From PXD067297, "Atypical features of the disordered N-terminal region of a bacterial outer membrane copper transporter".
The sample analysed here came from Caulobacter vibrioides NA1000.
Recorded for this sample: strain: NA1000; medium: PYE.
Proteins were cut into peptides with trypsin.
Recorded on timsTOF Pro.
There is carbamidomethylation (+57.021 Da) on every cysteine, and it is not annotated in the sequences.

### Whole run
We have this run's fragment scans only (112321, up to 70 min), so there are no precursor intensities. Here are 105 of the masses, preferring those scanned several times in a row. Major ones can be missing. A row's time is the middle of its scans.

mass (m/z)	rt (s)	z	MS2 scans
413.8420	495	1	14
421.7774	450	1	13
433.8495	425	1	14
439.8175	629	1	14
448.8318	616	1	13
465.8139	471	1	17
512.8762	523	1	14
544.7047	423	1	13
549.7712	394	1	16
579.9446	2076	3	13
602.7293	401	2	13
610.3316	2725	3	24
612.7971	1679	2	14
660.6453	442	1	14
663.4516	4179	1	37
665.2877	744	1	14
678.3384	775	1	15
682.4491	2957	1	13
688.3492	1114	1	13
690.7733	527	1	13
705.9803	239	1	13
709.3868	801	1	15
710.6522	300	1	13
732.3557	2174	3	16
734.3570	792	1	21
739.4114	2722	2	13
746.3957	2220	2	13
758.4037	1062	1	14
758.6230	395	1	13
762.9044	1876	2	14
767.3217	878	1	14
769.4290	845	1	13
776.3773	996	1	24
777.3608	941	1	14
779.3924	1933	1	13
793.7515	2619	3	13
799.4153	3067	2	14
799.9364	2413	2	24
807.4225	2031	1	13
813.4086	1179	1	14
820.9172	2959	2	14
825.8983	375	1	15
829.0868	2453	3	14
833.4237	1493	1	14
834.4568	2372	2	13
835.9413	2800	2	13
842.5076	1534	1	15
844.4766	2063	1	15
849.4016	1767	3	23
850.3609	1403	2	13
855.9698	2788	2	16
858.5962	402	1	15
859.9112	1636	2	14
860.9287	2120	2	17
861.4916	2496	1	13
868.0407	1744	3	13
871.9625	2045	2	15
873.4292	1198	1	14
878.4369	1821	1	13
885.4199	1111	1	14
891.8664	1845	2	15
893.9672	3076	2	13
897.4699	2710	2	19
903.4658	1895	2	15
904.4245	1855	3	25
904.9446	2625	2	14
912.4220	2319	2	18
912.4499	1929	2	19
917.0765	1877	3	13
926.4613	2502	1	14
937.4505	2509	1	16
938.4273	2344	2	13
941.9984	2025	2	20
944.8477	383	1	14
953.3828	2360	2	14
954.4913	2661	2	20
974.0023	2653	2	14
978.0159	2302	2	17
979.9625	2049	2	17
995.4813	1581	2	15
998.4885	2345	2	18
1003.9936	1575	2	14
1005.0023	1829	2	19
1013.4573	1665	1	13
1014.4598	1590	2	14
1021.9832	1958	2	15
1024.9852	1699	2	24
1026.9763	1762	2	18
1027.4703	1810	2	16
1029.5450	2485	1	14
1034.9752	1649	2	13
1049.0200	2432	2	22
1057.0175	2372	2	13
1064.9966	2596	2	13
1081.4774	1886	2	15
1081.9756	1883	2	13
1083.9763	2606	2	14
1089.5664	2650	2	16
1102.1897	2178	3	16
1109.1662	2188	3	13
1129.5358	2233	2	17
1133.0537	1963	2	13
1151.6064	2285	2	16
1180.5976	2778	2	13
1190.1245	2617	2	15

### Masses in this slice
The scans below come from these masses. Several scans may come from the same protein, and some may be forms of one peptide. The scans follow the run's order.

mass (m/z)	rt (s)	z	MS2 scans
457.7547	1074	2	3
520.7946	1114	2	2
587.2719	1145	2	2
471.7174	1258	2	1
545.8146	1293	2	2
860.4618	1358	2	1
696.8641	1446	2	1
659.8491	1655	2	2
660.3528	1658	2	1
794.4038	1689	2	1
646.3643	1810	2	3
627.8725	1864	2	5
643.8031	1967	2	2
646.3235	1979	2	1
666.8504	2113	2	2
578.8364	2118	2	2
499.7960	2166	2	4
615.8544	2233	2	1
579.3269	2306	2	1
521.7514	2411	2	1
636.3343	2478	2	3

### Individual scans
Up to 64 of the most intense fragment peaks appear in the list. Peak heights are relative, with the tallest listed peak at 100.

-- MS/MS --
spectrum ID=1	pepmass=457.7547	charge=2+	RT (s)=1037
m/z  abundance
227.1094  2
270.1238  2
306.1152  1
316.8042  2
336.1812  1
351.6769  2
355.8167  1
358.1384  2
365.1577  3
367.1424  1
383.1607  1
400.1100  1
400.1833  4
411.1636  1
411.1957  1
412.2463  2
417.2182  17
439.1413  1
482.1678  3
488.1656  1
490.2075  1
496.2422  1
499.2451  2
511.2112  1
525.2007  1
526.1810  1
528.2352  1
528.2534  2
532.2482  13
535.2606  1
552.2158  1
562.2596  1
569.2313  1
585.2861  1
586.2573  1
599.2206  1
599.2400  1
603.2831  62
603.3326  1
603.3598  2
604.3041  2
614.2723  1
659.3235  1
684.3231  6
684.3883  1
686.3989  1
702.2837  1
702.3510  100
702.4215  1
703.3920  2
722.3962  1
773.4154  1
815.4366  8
Plausible peptides:
#1 VLVADNQR, probability 0.99
Source protein: Multidrug resistance protein A, efflux pump (CCNA_03830, A0A0H3CCL9)
Annotation: 417.2182: y(3) +NQR, 532.2482: y(4) +D, 603.2831: y(5) +A, 702.3510: y(6) +V, 351.6769: y(6)²⁺, 815.4366: y(7) +L, 586.2573: y(5)-NH3, 400.1833: int VADN

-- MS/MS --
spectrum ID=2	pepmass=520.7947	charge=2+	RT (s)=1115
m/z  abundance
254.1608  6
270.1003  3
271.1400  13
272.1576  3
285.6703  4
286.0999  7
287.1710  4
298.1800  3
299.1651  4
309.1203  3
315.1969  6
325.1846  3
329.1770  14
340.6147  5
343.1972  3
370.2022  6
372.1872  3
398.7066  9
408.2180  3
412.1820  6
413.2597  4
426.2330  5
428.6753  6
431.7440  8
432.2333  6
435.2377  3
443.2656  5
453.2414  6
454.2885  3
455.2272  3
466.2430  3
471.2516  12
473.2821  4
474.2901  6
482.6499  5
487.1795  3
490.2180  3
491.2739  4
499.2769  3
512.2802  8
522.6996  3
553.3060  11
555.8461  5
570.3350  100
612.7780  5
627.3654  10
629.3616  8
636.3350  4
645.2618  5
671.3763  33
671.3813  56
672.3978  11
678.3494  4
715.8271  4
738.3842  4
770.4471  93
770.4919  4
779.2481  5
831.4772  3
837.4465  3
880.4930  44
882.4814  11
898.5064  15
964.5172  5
Plausible peptides:
#1 AAQVTPQVAR, probability 0.99
Source protein: Multidrug resistance protein A, efflux pump (CCNA_03830, A0A0H3CCL9)
Annotation: 473.2821: y(4), 570.3350: y(5) +P, 285.6703: y(5)²⁺, 671.3813: y(6) +T, 770.4471: y(7) +V, 898.5064: y(8) +Q, 271.1400: b(3) +AAQ, 370.2022: b(4) +V, 471.2516: b(5) +T, 553.3060: y(5)-NH3, 880.4930: y(8)-H2O, 453.2414: b(5)-H2O, 678.3494: b(7)-H2O, 512.2802: p-NH3²⁺, 325.1846: int PQV, 426.2330: int QVTP

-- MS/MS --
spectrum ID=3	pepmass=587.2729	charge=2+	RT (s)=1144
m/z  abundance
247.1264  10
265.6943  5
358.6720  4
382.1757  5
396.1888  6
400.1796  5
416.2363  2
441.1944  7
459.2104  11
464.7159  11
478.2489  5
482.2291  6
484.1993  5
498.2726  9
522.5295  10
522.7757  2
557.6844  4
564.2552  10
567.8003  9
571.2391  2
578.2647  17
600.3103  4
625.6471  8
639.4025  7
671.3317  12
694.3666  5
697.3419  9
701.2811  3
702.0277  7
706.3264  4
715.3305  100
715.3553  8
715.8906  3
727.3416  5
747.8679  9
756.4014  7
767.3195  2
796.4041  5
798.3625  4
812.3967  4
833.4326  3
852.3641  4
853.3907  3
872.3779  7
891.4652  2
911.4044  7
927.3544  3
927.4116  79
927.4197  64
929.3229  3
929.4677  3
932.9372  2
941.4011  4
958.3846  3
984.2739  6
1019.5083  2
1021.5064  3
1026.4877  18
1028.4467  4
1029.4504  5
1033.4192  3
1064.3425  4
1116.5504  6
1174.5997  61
Plausible peptides:
#1 ARLDSGDPDVE, probability 0.98
Source protein: Membrane alanine aminopeptidase (CCNA_01202, A0A0H3C5Y0)
Annotation: 247.1264: y(2) +VE, 459.2104: y(4) +PD, 600.3103: b(6), 715.3305: b(7) +D, 812.3967: b(8) +P, 927.4197: b(9) +D, 1026.4877: b(10) +V, 441.1944: y(4)-H2O, 578.2647: p-H2O²⁺

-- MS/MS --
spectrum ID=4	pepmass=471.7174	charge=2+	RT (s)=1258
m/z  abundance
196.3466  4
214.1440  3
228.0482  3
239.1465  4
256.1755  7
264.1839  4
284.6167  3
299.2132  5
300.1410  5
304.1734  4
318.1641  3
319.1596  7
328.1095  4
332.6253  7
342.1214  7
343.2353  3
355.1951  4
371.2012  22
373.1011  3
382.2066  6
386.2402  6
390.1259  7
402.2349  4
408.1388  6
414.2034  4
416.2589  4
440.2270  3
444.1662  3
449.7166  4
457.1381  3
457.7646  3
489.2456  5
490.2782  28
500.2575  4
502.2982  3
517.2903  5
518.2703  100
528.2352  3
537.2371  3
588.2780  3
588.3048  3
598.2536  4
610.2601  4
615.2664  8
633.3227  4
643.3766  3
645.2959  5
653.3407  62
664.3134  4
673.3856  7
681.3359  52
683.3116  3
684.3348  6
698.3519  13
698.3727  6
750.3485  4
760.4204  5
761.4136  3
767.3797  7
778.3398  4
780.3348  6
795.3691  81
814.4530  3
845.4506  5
Plausible peptides:
#1 VRDFYNE, probability 0.90
Source protein: Membrane alanine aminopeptidase (CCNA_01202, A0A0H3C5Y0)
Annotation: 256.1755: b(2) +VR, 371.2012: b(3) +D, 518.2703: b(4) +F, 681.3359: b(5) +Y, 795.3691: b(6) +N, 408.1388: y(3)-NH3, 239.1465: b(2)-NH3, 500.2575: b(4)-H2O, 664.3134: b(5)-NH3, 778.3398: b(6)-NH3, 490.2782: a(4), 653.3407: a(5), 767.3797: a(6)

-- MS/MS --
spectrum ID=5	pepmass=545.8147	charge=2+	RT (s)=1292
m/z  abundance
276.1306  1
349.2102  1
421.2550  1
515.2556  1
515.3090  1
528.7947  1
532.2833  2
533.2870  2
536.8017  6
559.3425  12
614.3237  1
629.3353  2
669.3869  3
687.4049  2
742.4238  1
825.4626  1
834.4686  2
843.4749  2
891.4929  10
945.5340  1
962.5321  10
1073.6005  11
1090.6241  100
Plausible peptides:
#1 KAGFQPLTTK, probability 0.99
Source protein: ATP synthase subunit delta (atpH, B8H5I3)
Annotation: 349.2102: y(3) +TTK, 559.3425: y(5) +PL, 687.4049: y(6) +Q, 834.4686: y(7) +F, 891.4929: y(8) +G, 962.5321: y(9) +A, 532.2833: b(5), 629.3353: b(6) +P, 742.4238: b(7) +L, 843.4749: b(8) +T, 669.3869: y(6)-H2O, 515.2556: b(5)-NH3, 825.4626: b(8)-H2O, 536.8017: p-H2O²⁺, 1090.6241: p

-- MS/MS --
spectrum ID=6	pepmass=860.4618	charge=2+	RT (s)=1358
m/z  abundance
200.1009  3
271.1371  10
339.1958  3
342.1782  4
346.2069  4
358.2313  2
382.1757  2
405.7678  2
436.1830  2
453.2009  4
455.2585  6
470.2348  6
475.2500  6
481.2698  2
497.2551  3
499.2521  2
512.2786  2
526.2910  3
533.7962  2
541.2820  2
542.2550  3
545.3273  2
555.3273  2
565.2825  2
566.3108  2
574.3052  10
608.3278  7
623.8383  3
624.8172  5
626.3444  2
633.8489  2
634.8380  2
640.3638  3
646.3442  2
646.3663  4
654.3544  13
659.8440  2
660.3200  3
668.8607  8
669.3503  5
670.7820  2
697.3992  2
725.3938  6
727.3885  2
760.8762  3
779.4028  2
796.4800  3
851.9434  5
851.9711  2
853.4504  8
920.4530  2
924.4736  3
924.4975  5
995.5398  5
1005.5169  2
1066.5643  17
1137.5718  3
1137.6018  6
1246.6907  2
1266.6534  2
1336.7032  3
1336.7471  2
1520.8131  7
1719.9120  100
Plausible peptides:
#1 AQAIAQAAAAHAAVEQAK, probability 0.99
Source protein: Multidrug resistance protein A, efflux pump (CCNA_03830, A0A0H3CCL9)
Annotation: 346.2069: y(3) +QAK, 475.2500: y(4) +E, 853.4504: y(8), 924.4975: y(9) +A, 995.5398: y(10) +A, 1066.5643: y(11) +A, 533.7962: y(11)²⁺, 1137.6018: y(12) +A, 1336.7032: y(14) +AQ, 668.8607: y(14)²⁺, 1520.8131: y(16) +AI, 200.1009: b(2) +AQ, 271.1371: b(3) +A, 455.2585: b(5) +IA, 654.3544: b(7) +QA, 725.3938: b(8) +A, 624.8172: y(13)-NH3²⁺, 659.8440: y(14)-H2O²⁺, 779.4028: b(9)-NH3, 565.2825: b(13)-NH3²⁺, 697.3992: a(8), 851.9434: p-NH3²⁺, 1719.9120: p, 342.1782: int AQAA

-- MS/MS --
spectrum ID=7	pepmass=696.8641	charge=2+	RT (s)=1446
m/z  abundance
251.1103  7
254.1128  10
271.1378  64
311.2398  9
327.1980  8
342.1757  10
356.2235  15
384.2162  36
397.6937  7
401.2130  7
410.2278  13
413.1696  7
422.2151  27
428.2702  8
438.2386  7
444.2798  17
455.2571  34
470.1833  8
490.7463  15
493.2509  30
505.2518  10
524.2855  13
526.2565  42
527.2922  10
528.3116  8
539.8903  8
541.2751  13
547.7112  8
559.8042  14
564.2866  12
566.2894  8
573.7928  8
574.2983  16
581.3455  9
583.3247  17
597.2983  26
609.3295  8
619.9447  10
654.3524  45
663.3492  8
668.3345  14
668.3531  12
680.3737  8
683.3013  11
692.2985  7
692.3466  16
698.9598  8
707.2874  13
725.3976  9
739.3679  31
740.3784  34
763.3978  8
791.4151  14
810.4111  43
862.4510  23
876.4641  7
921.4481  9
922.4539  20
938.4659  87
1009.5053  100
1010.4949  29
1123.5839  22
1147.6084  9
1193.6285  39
Relative to scan 6, this peptide measures about 327.20 Da lighter. The peaks in common include scan 6's b(3), b(5), b(7) and b(8). Moved by the same mass: scan 6's y(8) to 526.2565 (y(5) here), y(9) to 597.2983 (y(6) here), y(10) to 668.3345 (y(7) here), y(11) to 739.3679 (y(8) here), y(12) to 810.4111 (y(9) here).
Plausible peptides:
#1 AQAIAQAAAAHAAVE, probability 0.99
Source protein: Multidrug resistance protein A, efflux pump (CCNA_03830, A0A0H3CCL9)
Annotation: 526.2565: y(5), 597.2983: y(6) +A, 668.3345: y(7) +A, 739.3679: y(8) +A, 810.4111: y(9) +A, 938.4659: y(10) +Q, 1009.5053: y(11) +A, 505.2518: y(11)²⁺, 1193.6285: y(13) +AI, 271.1378: b(3) +AQA, 455.2571: b(5) +IA, 583.3247: b(6) +Q, 654.3524: b(7) +A, 725.3976: b(8) +A, 921.4481: y(10)-NH3, 254.1128: b(3)-NH3, 438.2386: b(5)-NH3, 566.2894: b(6)-NH3, 342.1757: int AQAA

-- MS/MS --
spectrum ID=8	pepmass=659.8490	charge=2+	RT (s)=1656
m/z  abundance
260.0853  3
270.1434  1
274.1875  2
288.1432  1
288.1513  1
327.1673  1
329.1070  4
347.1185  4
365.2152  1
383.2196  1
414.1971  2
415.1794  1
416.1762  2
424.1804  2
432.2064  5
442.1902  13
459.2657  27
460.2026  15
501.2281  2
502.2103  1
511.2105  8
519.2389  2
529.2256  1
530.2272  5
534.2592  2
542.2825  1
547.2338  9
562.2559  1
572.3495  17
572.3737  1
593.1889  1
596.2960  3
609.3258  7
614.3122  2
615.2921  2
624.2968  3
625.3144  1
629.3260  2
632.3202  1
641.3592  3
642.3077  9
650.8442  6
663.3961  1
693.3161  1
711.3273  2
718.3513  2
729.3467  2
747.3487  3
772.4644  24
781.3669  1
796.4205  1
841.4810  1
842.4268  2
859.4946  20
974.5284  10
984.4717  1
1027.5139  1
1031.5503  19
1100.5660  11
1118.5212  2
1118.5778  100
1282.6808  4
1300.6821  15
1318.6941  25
Plausible peptides:
#1 TVSGDSISLGQVR, probability 0.99
Source protein: Membrane alanine aminopeptidase (CCNA_01202, A0A0H3C5Y0)
Annotation: 274.1875: y(2) +VR, 459.2657: y(4) +GQ, 572.3495: y(5) +L, 772.4644: y(7) +IS, 859.4946: y(8) +S, 974.5284: y(9) +D, 1031.5503: y(10) +G, 1118.5778: y(11) +S, 609.3258: y(12)²⁺ +V, 288.1513: b(3) +TVS, 460.2026: b(5) +GD, 547.2338: b(6) +S, 747.3487: b(8) +IS, 841.4810: y(8)-H2O, 1100.5660: y(11)-H2O, 270.1434: b(3)-H2O, 327.1673: b(4)-H2O, 442.1902: b(5)-H2O, 529.2256: b(6)-H2O, 642.3077: b(7)-H2O, 842.4268: b(9)-H2O, 432.2064: a(5), 519.2389: a(6), 650.8442: p-H2O²⁺, 1318.6941: p, 260.0853: int SGD, 347.1185: int SGDS

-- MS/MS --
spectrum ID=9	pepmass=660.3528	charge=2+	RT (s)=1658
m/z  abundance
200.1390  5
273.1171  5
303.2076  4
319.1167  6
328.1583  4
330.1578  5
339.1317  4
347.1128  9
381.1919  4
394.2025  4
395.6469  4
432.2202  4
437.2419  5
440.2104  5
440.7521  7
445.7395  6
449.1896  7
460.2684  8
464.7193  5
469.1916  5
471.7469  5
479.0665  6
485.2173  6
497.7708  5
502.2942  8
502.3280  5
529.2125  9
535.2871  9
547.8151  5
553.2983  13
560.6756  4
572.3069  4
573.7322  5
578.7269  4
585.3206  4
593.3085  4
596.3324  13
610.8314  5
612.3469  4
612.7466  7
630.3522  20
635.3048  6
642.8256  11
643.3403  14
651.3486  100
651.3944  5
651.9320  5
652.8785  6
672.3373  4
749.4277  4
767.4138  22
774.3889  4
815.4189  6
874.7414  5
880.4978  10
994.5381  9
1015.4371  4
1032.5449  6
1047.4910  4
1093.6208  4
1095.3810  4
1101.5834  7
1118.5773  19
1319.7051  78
Plausible peptides:
#1 EPVNIHQVLDR, probability 0.99
Source protein: histidine kinase (CCNA_01814, A0A0H3C7H1)
Annotation: 502.2942: y(4), 630.3522: y(5) +Q, 767.4138: y(6) +H, 880.4978: y(7) +I, 440.7521: y(7)²⁺, 994.5381: y(8) +N, 497.7708: y(8)²⁺, 1093.6208: y(9) +V, 440.2104: b(4), 553.2983: b(5) +I, 273.1171: y(2)-NH3, 612.3469: y(5)-H2O, 535.2871: b(5)-H2O, 672.3373: b(6)-H2O, 651.3486: p-H2O²⁺, 1319.7051: p

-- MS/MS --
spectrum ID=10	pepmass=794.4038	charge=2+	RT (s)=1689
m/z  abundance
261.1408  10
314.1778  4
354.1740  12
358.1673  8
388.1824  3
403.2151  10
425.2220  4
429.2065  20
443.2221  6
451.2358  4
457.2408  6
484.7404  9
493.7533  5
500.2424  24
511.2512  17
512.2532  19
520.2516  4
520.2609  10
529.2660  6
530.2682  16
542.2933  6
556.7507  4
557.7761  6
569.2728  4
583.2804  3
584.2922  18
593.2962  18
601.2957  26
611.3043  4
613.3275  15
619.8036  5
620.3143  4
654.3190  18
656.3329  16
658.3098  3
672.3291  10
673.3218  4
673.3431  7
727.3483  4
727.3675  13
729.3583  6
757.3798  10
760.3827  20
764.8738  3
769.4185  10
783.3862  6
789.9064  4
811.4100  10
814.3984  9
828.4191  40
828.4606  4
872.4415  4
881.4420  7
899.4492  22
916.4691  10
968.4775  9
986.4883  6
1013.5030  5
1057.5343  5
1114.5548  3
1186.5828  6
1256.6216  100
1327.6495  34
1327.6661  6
Plausible peptides:
#1 AAATQSAAGVASAQAALE, probability 0.99
Source protein: Multidrug resistance protein A, efflux pump (CCNA_03830, A0A0H3CCL9)
Annotation: 261.1408: y(2) +LE, 403.2151: y(4) +AA, 760.3827: y(8), 916.4691: y(10) +GV, 443.2221: b(5), 601.2957: b(7) +SA, 672.3291: b(8) +A, 729.3583: b(9) +G, 828.4191: b(10) +V, 899.4492: b(11) +A, 986.4883: b(12) +S, 1057.5343: b(13) +A, 1256.6216: b(15) +QA, 1327.6661: b(16) +A, 584.2922: y(6)-H2O, 425.2220: b(5)-H2O, 512.2532: b(6)-H2O, 583.2804: b(7)-H2O, 654.3190: b(8)-H2O, 811.4100: b(10)-NH3, 881.4420: b(11)-H2O, 968.4775: b(12)-H2O, 388.1824: int ATQS

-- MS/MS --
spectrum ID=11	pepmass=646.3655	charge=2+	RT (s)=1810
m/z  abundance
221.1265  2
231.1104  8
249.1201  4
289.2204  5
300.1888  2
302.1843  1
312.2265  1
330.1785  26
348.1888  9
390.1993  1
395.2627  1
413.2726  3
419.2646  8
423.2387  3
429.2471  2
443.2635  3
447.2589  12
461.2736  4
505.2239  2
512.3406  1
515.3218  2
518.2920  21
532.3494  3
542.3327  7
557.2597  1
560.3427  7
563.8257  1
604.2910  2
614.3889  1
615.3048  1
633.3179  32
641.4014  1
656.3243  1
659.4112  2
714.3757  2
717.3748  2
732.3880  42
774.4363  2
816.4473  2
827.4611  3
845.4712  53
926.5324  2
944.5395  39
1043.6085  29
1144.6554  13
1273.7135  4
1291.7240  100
Plausible peptides:
#1 FTVVDTLLRID, probability 0.85
Source protein: Membrane alanine aminopeptidase (CCNA_01202, A0A0H3C5Y0)
Annotation: 845.4712: y(7), 423.2387: y(7)²⁺, 944.5395: y(8) +V, 1043.6085: y(9) +V, 1144.6554: y(10) +T, 249.1201: b(2) +FT, 348.1888: b(3) +V, 447.2589: b(4) +V, 827.4611: y(7)-H2O, 926.5324: y(8)-H2O, 563.8257: y(10)-H2O²⁺, 231.1104: b(2)-H2O, 330.1785: b(3)-H2O, 429.2471: b(4)-H2O, 221.1265: a(2), 419.2646: a(4), 1291.7240: p, 300.1888: int TVV

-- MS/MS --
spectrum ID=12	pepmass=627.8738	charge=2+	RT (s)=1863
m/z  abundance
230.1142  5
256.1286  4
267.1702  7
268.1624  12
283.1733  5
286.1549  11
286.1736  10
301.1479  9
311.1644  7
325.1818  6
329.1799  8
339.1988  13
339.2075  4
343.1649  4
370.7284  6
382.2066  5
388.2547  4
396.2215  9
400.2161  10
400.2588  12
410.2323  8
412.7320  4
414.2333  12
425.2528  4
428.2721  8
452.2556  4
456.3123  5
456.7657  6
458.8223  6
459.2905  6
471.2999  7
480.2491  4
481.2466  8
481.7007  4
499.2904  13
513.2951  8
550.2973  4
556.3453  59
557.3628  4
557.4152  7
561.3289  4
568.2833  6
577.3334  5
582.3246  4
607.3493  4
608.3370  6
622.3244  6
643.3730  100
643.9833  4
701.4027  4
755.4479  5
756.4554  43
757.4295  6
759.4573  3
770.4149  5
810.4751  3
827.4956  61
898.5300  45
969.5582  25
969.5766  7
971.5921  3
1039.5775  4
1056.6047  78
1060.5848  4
Plausible peptides:
#1 VVSAAALSPAQLK, probability 0.99
Source protein: ATP synthase subunit delta (atpH, B8H5I3)
Annotation: 388.2547: y(3) +QLK, 459.2905: y(4) +A, 556.3453: y(5) +P, 643.3730: y(6) +S, 756.4554: y(7) +L, 827.4956: y(8) +A, 898.5300: y(9) +A, 969.5766: y(10) +A, 1056.6047: y(11) +S, 286.1736: b(3) +VVS, 499.2904: b(6) +AAA, 810.4751: y(8)-NH3, 1039.5775: y(11)-NH3, 268.1624: b(3)-H2O, 339.1988: b(4)-H2O, 410.2323: b(5)-H2O, 230.1142: int SAA, 256.1286: int SPA, 301.1479: int SAAA, 329.1799: int VSAA

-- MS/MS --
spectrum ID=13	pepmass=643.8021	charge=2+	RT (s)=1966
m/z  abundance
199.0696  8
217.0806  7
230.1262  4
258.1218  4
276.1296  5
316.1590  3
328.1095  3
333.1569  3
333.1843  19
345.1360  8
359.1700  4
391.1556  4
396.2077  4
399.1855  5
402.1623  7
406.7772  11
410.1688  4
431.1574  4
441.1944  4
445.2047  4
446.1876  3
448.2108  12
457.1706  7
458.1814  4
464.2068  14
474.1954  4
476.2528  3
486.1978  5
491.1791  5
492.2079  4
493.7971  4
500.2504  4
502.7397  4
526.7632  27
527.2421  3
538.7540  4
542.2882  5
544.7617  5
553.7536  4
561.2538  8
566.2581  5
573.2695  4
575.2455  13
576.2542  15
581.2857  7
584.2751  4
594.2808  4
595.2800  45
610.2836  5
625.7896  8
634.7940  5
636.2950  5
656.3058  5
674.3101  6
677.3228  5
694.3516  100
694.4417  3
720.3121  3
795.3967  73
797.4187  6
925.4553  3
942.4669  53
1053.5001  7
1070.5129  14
Plausible peptides:
#1 TDQFTVFDSAR, probability 0.99
Source protein: Membrane alanine aminopeptidase (CCNA_01202, A0A0H3C5Y0)
Annotation: 333.1843: y(3) +SAR, 448.2108: y(4) +D, 595.2800: y(5) +F, 694.3516: y(6) +V, 795.3967: y(7) +T, 942.4669: y(8) +F, 1070.5129: y(9) +Q, 217.0806: b(2) +TD, 345.1360: b(3) +Q, 492.2079: b(4) +F, 316.1590: y(3)-NH3, 677.3228: y(6)-NH3, 925.4553: y(8)-NH3, 1053.5001: y(9)-NH3, 526.7632: y(9)-H2O²⁺, 527.2421: y(9)-NH3²⁺, 584.2751: y(10)-H2O²⁺, 199.0696: b(2)-H2O, 328.1095: b(3)-NH3, 474.1954: b(4)-H2O, 575.2455: b(5)-H2O, 674.3101: b(6)-H2O, 634.7940: p-H2O²⁺, 391.1556: int DQF

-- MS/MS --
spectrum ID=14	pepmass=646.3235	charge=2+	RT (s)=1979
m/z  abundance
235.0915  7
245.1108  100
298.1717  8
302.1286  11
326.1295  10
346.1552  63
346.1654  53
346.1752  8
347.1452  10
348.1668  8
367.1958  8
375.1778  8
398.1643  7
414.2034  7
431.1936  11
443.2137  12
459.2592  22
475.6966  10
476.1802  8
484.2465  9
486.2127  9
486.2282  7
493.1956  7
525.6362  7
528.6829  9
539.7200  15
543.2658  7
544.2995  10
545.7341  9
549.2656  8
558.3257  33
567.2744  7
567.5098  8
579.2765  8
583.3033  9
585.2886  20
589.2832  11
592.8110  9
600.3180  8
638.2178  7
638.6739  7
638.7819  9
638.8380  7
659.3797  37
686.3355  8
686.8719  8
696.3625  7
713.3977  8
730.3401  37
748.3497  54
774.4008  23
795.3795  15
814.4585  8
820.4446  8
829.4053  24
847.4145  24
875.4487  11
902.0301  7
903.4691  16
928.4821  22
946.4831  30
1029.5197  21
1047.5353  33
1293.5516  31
Plausible peptides:
#1 TASEPVYVVTPE, probability 0.99
Source protein: Membrane alanine aminopeptidase (CCNA_01202, A0A0H3C5Y0)
Annotation: 245.1108: y(2) +PE, 346.1654: y(3) +T, 544.2995: y(5) +VV, 903.4691: y(8) +PVY, 486.2127: b(5), 585.2886: b(6) +V, 748.3497: b(7) +Y, 847.4145: b(8) +V, 946.4831: b(9) +V, 1047.5353: b(10) +T, 567.2744: b(6)-H2O, 730.3401: b(7)-H2O, 829.4053: b(8)-H2O, 928.4821: b(9)-H2O, 1029.5197: b(10)-H2O, 459.2592: int PVYV, 558.3257: int PVYVV

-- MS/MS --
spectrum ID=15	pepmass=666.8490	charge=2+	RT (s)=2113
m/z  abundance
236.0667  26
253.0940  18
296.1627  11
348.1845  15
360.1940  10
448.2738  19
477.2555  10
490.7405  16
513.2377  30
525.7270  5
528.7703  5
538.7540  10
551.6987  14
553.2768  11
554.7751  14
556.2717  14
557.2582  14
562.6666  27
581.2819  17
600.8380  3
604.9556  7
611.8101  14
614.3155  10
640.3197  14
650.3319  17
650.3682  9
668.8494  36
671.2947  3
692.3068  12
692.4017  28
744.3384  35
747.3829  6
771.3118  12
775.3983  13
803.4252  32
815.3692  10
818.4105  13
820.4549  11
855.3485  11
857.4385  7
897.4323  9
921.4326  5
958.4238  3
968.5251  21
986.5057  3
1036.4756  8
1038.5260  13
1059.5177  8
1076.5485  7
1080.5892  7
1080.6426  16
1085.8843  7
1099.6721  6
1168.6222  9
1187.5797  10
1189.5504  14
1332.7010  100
Plausible peptides:
#1 DHLFQPFVTTK, probability 0.90
Source protein: histidine kinase (CCNA_01814, A0A0H3C7H1)
Annotation: 448.2738: y(4), 692.4017: y(6) +PF, 820.4549: y(7) +Q, 1080.5892: y(9) +LF, 253.0940: b(2) +DH, 513.2377: b(4) +LF, 803.4252: y(7)-NH3

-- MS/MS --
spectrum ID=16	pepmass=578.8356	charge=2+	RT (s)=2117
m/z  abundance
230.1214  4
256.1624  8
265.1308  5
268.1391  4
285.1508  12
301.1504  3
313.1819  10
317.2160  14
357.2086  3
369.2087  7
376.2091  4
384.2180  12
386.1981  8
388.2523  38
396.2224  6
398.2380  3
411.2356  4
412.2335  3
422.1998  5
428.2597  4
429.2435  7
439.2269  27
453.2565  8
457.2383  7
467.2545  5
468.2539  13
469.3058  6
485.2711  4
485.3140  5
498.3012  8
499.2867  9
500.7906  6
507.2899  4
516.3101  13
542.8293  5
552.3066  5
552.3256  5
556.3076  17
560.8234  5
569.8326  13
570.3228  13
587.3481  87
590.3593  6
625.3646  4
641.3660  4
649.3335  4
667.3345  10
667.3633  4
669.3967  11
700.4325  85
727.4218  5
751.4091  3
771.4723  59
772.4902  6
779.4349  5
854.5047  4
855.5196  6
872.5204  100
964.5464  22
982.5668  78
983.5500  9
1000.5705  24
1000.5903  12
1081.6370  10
Plausible peptides:
#1 GVQTALAQALGK, probability 0.99
Source protein: ATP synthase subunit delta (atpH, B8H5I3)
Annotation: 317.2160: y(3) +LGK, 388.2523: y(4) +A, 516.3101: y(5) +Q, 587.3481: y(6) +A, 700.4325: y(7) +L, 771.4723: y(8) +A, 872.5204: y(9) +T, 1000.5705: y(10) +Q, 500.7906: y(10)²⁺, 285.1508: b(3) +GVQ, 386.1981: b(4) +T, 457.2383: b(5) +A, 570.3228: b(6) +L, 641.3660: b(7) +A, 499.2867: y(5)-NH3, 854.5047: y(9)-H2O, 982.5668: y(10)-H2O, 983.5500: y(10)-NH3, 1081.6370: y(11)-H2O, 439.2269: b(5)-H2O, 552.3066: b(6)-H2O, 751.4091: b(8)-H2O, 429.2435: a(5), 569.8326: p-H2O²⁺, 256.1624: int ALA, 301.1504: int QTA, 357.2086: int TALA

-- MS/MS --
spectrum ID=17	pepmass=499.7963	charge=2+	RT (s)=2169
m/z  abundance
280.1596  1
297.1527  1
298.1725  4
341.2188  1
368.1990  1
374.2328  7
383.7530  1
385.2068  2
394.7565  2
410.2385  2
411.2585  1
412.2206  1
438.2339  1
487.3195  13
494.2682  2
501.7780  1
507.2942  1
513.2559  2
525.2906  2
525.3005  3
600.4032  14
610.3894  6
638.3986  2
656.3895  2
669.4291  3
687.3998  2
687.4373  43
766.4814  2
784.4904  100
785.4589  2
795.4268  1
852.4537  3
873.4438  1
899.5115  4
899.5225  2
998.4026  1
Plausible peptides:
#1 VDPSLLGGLK, probability 0.99
Source protein: ATP synthase subunit delta (atpH, B8H5I3)
Annotation: 374.2328: y(4), 487.3195: y(5) +L, 600.4032: y(6) +L, 687.4373: y(7) +S, 784.4904: y(8) +P, 899.5225: y(9) +D, 669.4291: y(7)-H2O, 766.4814: y(8)-H2O, 494.2682: b(5)-H2O, 298.1725: int PSL, 341.2188: int LLGG, 411.2585: int PSLL, 525.3005: int PSLLGG

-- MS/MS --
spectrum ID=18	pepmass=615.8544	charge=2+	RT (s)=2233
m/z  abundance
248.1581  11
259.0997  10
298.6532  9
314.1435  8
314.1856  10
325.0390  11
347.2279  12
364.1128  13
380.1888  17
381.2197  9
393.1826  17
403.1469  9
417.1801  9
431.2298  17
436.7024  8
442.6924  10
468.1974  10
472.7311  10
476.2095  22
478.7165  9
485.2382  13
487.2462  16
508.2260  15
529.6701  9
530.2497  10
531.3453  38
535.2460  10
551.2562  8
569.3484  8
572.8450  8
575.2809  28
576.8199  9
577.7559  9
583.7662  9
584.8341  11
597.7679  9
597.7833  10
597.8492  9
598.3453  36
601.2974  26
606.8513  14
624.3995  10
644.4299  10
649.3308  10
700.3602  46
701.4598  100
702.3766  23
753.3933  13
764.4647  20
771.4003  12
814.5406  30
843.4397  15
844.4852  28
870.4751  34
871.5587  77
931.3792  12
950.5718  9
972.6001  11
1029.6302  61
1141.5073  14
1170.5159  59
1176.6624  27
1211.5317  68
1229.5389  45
Plausible peptides:
#1 SNGTGLGLALVTK, probability 0.99
Source protein: histidine kinase (CCNA_01814, A0A0H3C7H1)
Annotation: 248.1581: y(2) +TK, 347.2279: y(3) +V, 531.3453: y(5) +AL, 644.4299: y(6) +L, 701.4598: y(7) +G, 814.5406: y(8) +L, 871.5587: y(9) +G, 972.6001: y(10) +T, 1029.6302: y(11) +G, 259.0997: b(3) +SNG, 417.1801: b(5) +TG, 530.2497: b(6) +L, 700.3602: b(8) +GL, 771.4003: b(9) +A, 753.3933: b(9)-H2O, 606.8513: p-H2O²⁺

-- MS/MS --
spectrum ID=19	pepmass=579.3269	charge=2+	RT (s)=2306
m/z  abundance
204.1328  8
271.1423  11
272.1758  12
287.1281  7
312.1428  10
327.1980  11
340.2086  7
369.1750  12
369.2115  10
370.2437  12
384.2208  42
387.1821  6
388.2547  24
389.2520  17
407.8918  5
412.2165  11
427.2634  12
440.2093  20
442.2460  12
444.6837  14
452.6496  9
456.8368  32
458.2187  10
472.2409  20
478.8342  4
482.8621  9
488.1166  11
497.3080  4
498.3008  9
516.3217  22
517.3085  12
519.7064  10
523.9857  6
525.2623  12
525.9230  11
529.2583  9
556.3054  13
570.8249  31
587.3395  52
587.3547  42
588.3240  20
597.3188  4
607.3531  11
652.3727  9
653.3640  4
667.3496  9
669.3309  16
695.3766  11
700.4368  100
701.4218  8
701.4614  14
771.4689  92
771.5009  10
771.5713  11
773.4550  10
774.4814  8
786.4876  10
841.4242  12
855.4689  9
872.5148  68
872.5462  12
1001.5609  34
Compared with scan 16, the neutral mass is about 0.98 Da heavier. Recurring here: that scan's y(4), y(5), y(6), y(7), y(8) and y(9). Shifted by that mass: scan 16's b(4) to 387.1821, b(5) to 458.2187, y(10) to 1001.5609.
Plausible peptides:
#1 GVQ(deam)TALAQALGK, probability 0.99
Source protein: ATP synthase subunit delta (atpH, B8H5I3)
Annotation: 204.1328: y(2) +GK, 388.2547: y(4) +AL, 516.3217: y(5) +Q, 587.3547: y(6) +A, 700.4368: y(7) +L, 771.4689: y(8) +A, 872.5148: y(9) +T, 1001.5609: y(10) +Q(deam), 387.1821: b(4), 458.2187: b(5) +A, 370.2437: y(4)-H2O, 369.1750: b(4)-H2O, 440.2093: b(5)-H2O, 570.8249: p-NH3²⁺, 384.2208: int ALAQ

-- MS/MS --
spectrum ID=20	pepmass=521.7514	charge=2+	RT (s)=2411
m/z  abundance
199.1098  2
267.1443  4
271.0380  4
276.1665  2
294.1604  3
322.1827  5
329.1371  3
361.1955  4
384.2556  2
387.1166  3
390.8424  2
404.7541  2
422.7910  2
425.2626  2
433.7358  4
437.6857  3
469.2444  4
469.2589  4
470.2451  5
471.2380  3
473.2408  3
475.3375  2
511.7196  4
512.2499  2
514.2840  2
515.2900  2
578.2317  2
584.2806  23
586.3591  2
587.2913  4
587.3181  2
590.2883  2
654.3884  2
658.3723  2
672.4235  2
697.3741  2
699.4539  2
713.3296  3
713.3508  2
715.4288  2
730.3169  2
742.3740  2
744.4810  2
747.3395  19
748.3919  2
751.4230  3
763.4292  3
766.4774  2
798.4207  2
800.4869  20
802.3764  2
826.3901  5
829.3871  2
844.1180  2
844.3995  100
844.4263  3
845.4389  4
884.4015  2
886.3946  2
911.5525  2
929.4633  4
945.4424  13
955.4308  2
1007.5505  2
Plausible peptides:
#1 PTPYDFFR, probability 0.99
Source protein: Membrane alanine aminopeptidase (CCNA_01202, A0A0H3C5Y0)
Annotation: 322.1827: y(2) +FR, 469.2589: y(3) +F, 584.2806: y(4) +D, 747.3395: y(5) +Y, 844.3995: y(6) +P, 945.4424: y(7) +T, 199.1098: b(2) +PT, 730.3169: y(5)-NH3, 826.3901: y(6)-H2O

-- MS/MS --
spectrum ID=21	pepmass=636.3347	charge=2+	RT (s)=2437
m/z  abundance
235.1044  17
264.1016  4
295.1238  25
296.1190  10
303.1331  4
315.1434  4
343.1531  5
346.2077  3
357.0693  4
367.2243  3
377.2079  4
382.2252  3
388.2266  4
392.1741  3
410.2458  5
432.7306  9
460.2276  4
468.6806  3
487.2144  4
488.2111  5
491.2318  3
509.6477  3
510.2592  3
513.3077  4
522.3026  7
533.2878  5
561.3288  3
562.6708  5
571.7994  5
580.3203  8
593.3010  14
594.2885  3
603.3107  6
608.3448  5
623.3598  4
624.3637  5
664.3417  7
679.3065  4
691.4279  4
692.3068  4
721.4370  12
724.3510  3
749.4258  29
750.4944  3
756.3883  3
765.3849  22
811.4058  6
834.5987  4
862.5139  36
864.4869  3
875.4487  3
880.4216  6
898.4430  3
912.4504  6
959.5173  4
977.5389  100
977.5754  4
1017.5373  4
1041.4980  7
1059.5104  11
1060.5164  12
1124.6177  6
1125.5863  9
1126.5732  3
Plausible peptides:
#1 LVTAHGGLIDFE, probability 0.99
Source protein: histidine kinase (CCNA_01814, A0A0H3C7H1)
Annotation: 1059.5104: y(10), 522.3026: b(5), 749.4258: b(8) +GGL, 862.5139: b(9) +I, 977.5389: b(10) +D, 1124.6177: b(11) +F, 1041.4980: y(10)-H2O, 721.4370: a(8), 1060.5164: y(10) isotope

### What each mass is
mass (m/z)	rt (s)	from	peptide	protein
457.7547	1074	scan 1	VLVADNQR	Multidrug resistance protein A, efflux pump (A0A0H3CCL9)
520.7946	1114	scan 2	AAQVTPQVAR	Multidrug resistance protein A, efflux pump (A0A0H3CCL9)
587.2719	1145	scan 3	ARLDSGDPDVE	Membrane alanine aminopeptidase (A0A0H3C5Y0)
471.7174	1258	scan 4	VRDFYNE	Membrane alanine aminopeptidase (A0A0H3C5Y0)
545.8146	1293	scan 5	KAGFQPLTTK	atpH
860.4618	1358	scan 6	AQAIAQAAAAHAAVEQAK	Multidrug resistance protein A, efflux pump (A0A0H3CCL9)
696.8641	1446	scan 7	AQAIAQAAAAHAAVE	Multidrug resistance protein A, efflux pump (A0A0H3CCL9)
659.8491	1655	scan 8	TVSGDSISLGQVR	Membrane alanine aminopeptidase (A0A0H3C5Y0)
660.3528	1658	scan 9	EPVNIHQVLDR	histidine kinase (A0A0H3C7H1)
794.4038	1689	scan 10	AAATQSAAGVASAQAALE	Multidrug resistance protein A, efflux pump (A0A0H3CCL9)
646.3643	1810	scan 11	FTVVDTLLRID	Membrane alanine aminopeptidase (A0A0H3C5Y0)
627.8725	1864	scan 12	VVSAAALSPAQLK	atpH
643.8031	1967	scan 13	TDQFTVFDSAR	Membrane alanine aminopeptidase (A0A0H3C5Y0)
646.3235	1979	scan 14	TASEPVYVVTPE	Membrane alanine aminopeptidase (A0A0H3C5Y0)
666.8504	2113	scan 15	DHLFQPFVTTK	histidine kinase (A0A0H3C7H1)
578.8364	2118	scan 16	GVQTALAQALGK	atpH
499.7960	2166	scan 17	VDPSLLGGLK	atpH
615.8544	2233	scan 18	SNGTGLGLALVTK	histidine kinase (A0A0H3C7H1)
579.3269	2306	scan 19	GVQ(deam)TALAQALGK	atpH
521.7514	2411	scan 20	PTPYDFFR	Membrane alanine aminopeptidase (A0A0H3C5Y0)
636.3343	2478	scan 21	LVTAHGGLIDFE	histidine kinase (A0A0H3C7H1)

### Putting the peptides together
- Scans 1, 2, 6, 7 and 10: 5 peptides of Multidrug resistance protein A, efflux pump (CCNA_03830, A0A0H3CCL9). These scans cover residues 64-71, 161-178, 192-209 and 355-364 of its 369 residues.
- Scans 3, 4, 8, 11, 13, 14 and 20: 7 peptides of Membrane alanine aminopeptidase (CCNA_01202, A0A0H3C5Y0). These scans cover residues 124-136, 163-173, 295-306, 561-568, 602-612 and 644-661 of its 807 residues.
- Scans 5, 12, 16, 17 and 19: 4 peptides of ATP synthase subunit delta (atpH, B8H5I3). These scans cover residues 72-81, 117-141 and 149-158 of its 184 residues.
- Scans 9, 15, 18 and 21: 4 peptides of histidine kinase (CCNA_01814, A0A0H3C7H1). These scans cover residues 203-213 and 313-348 of its 373 residues.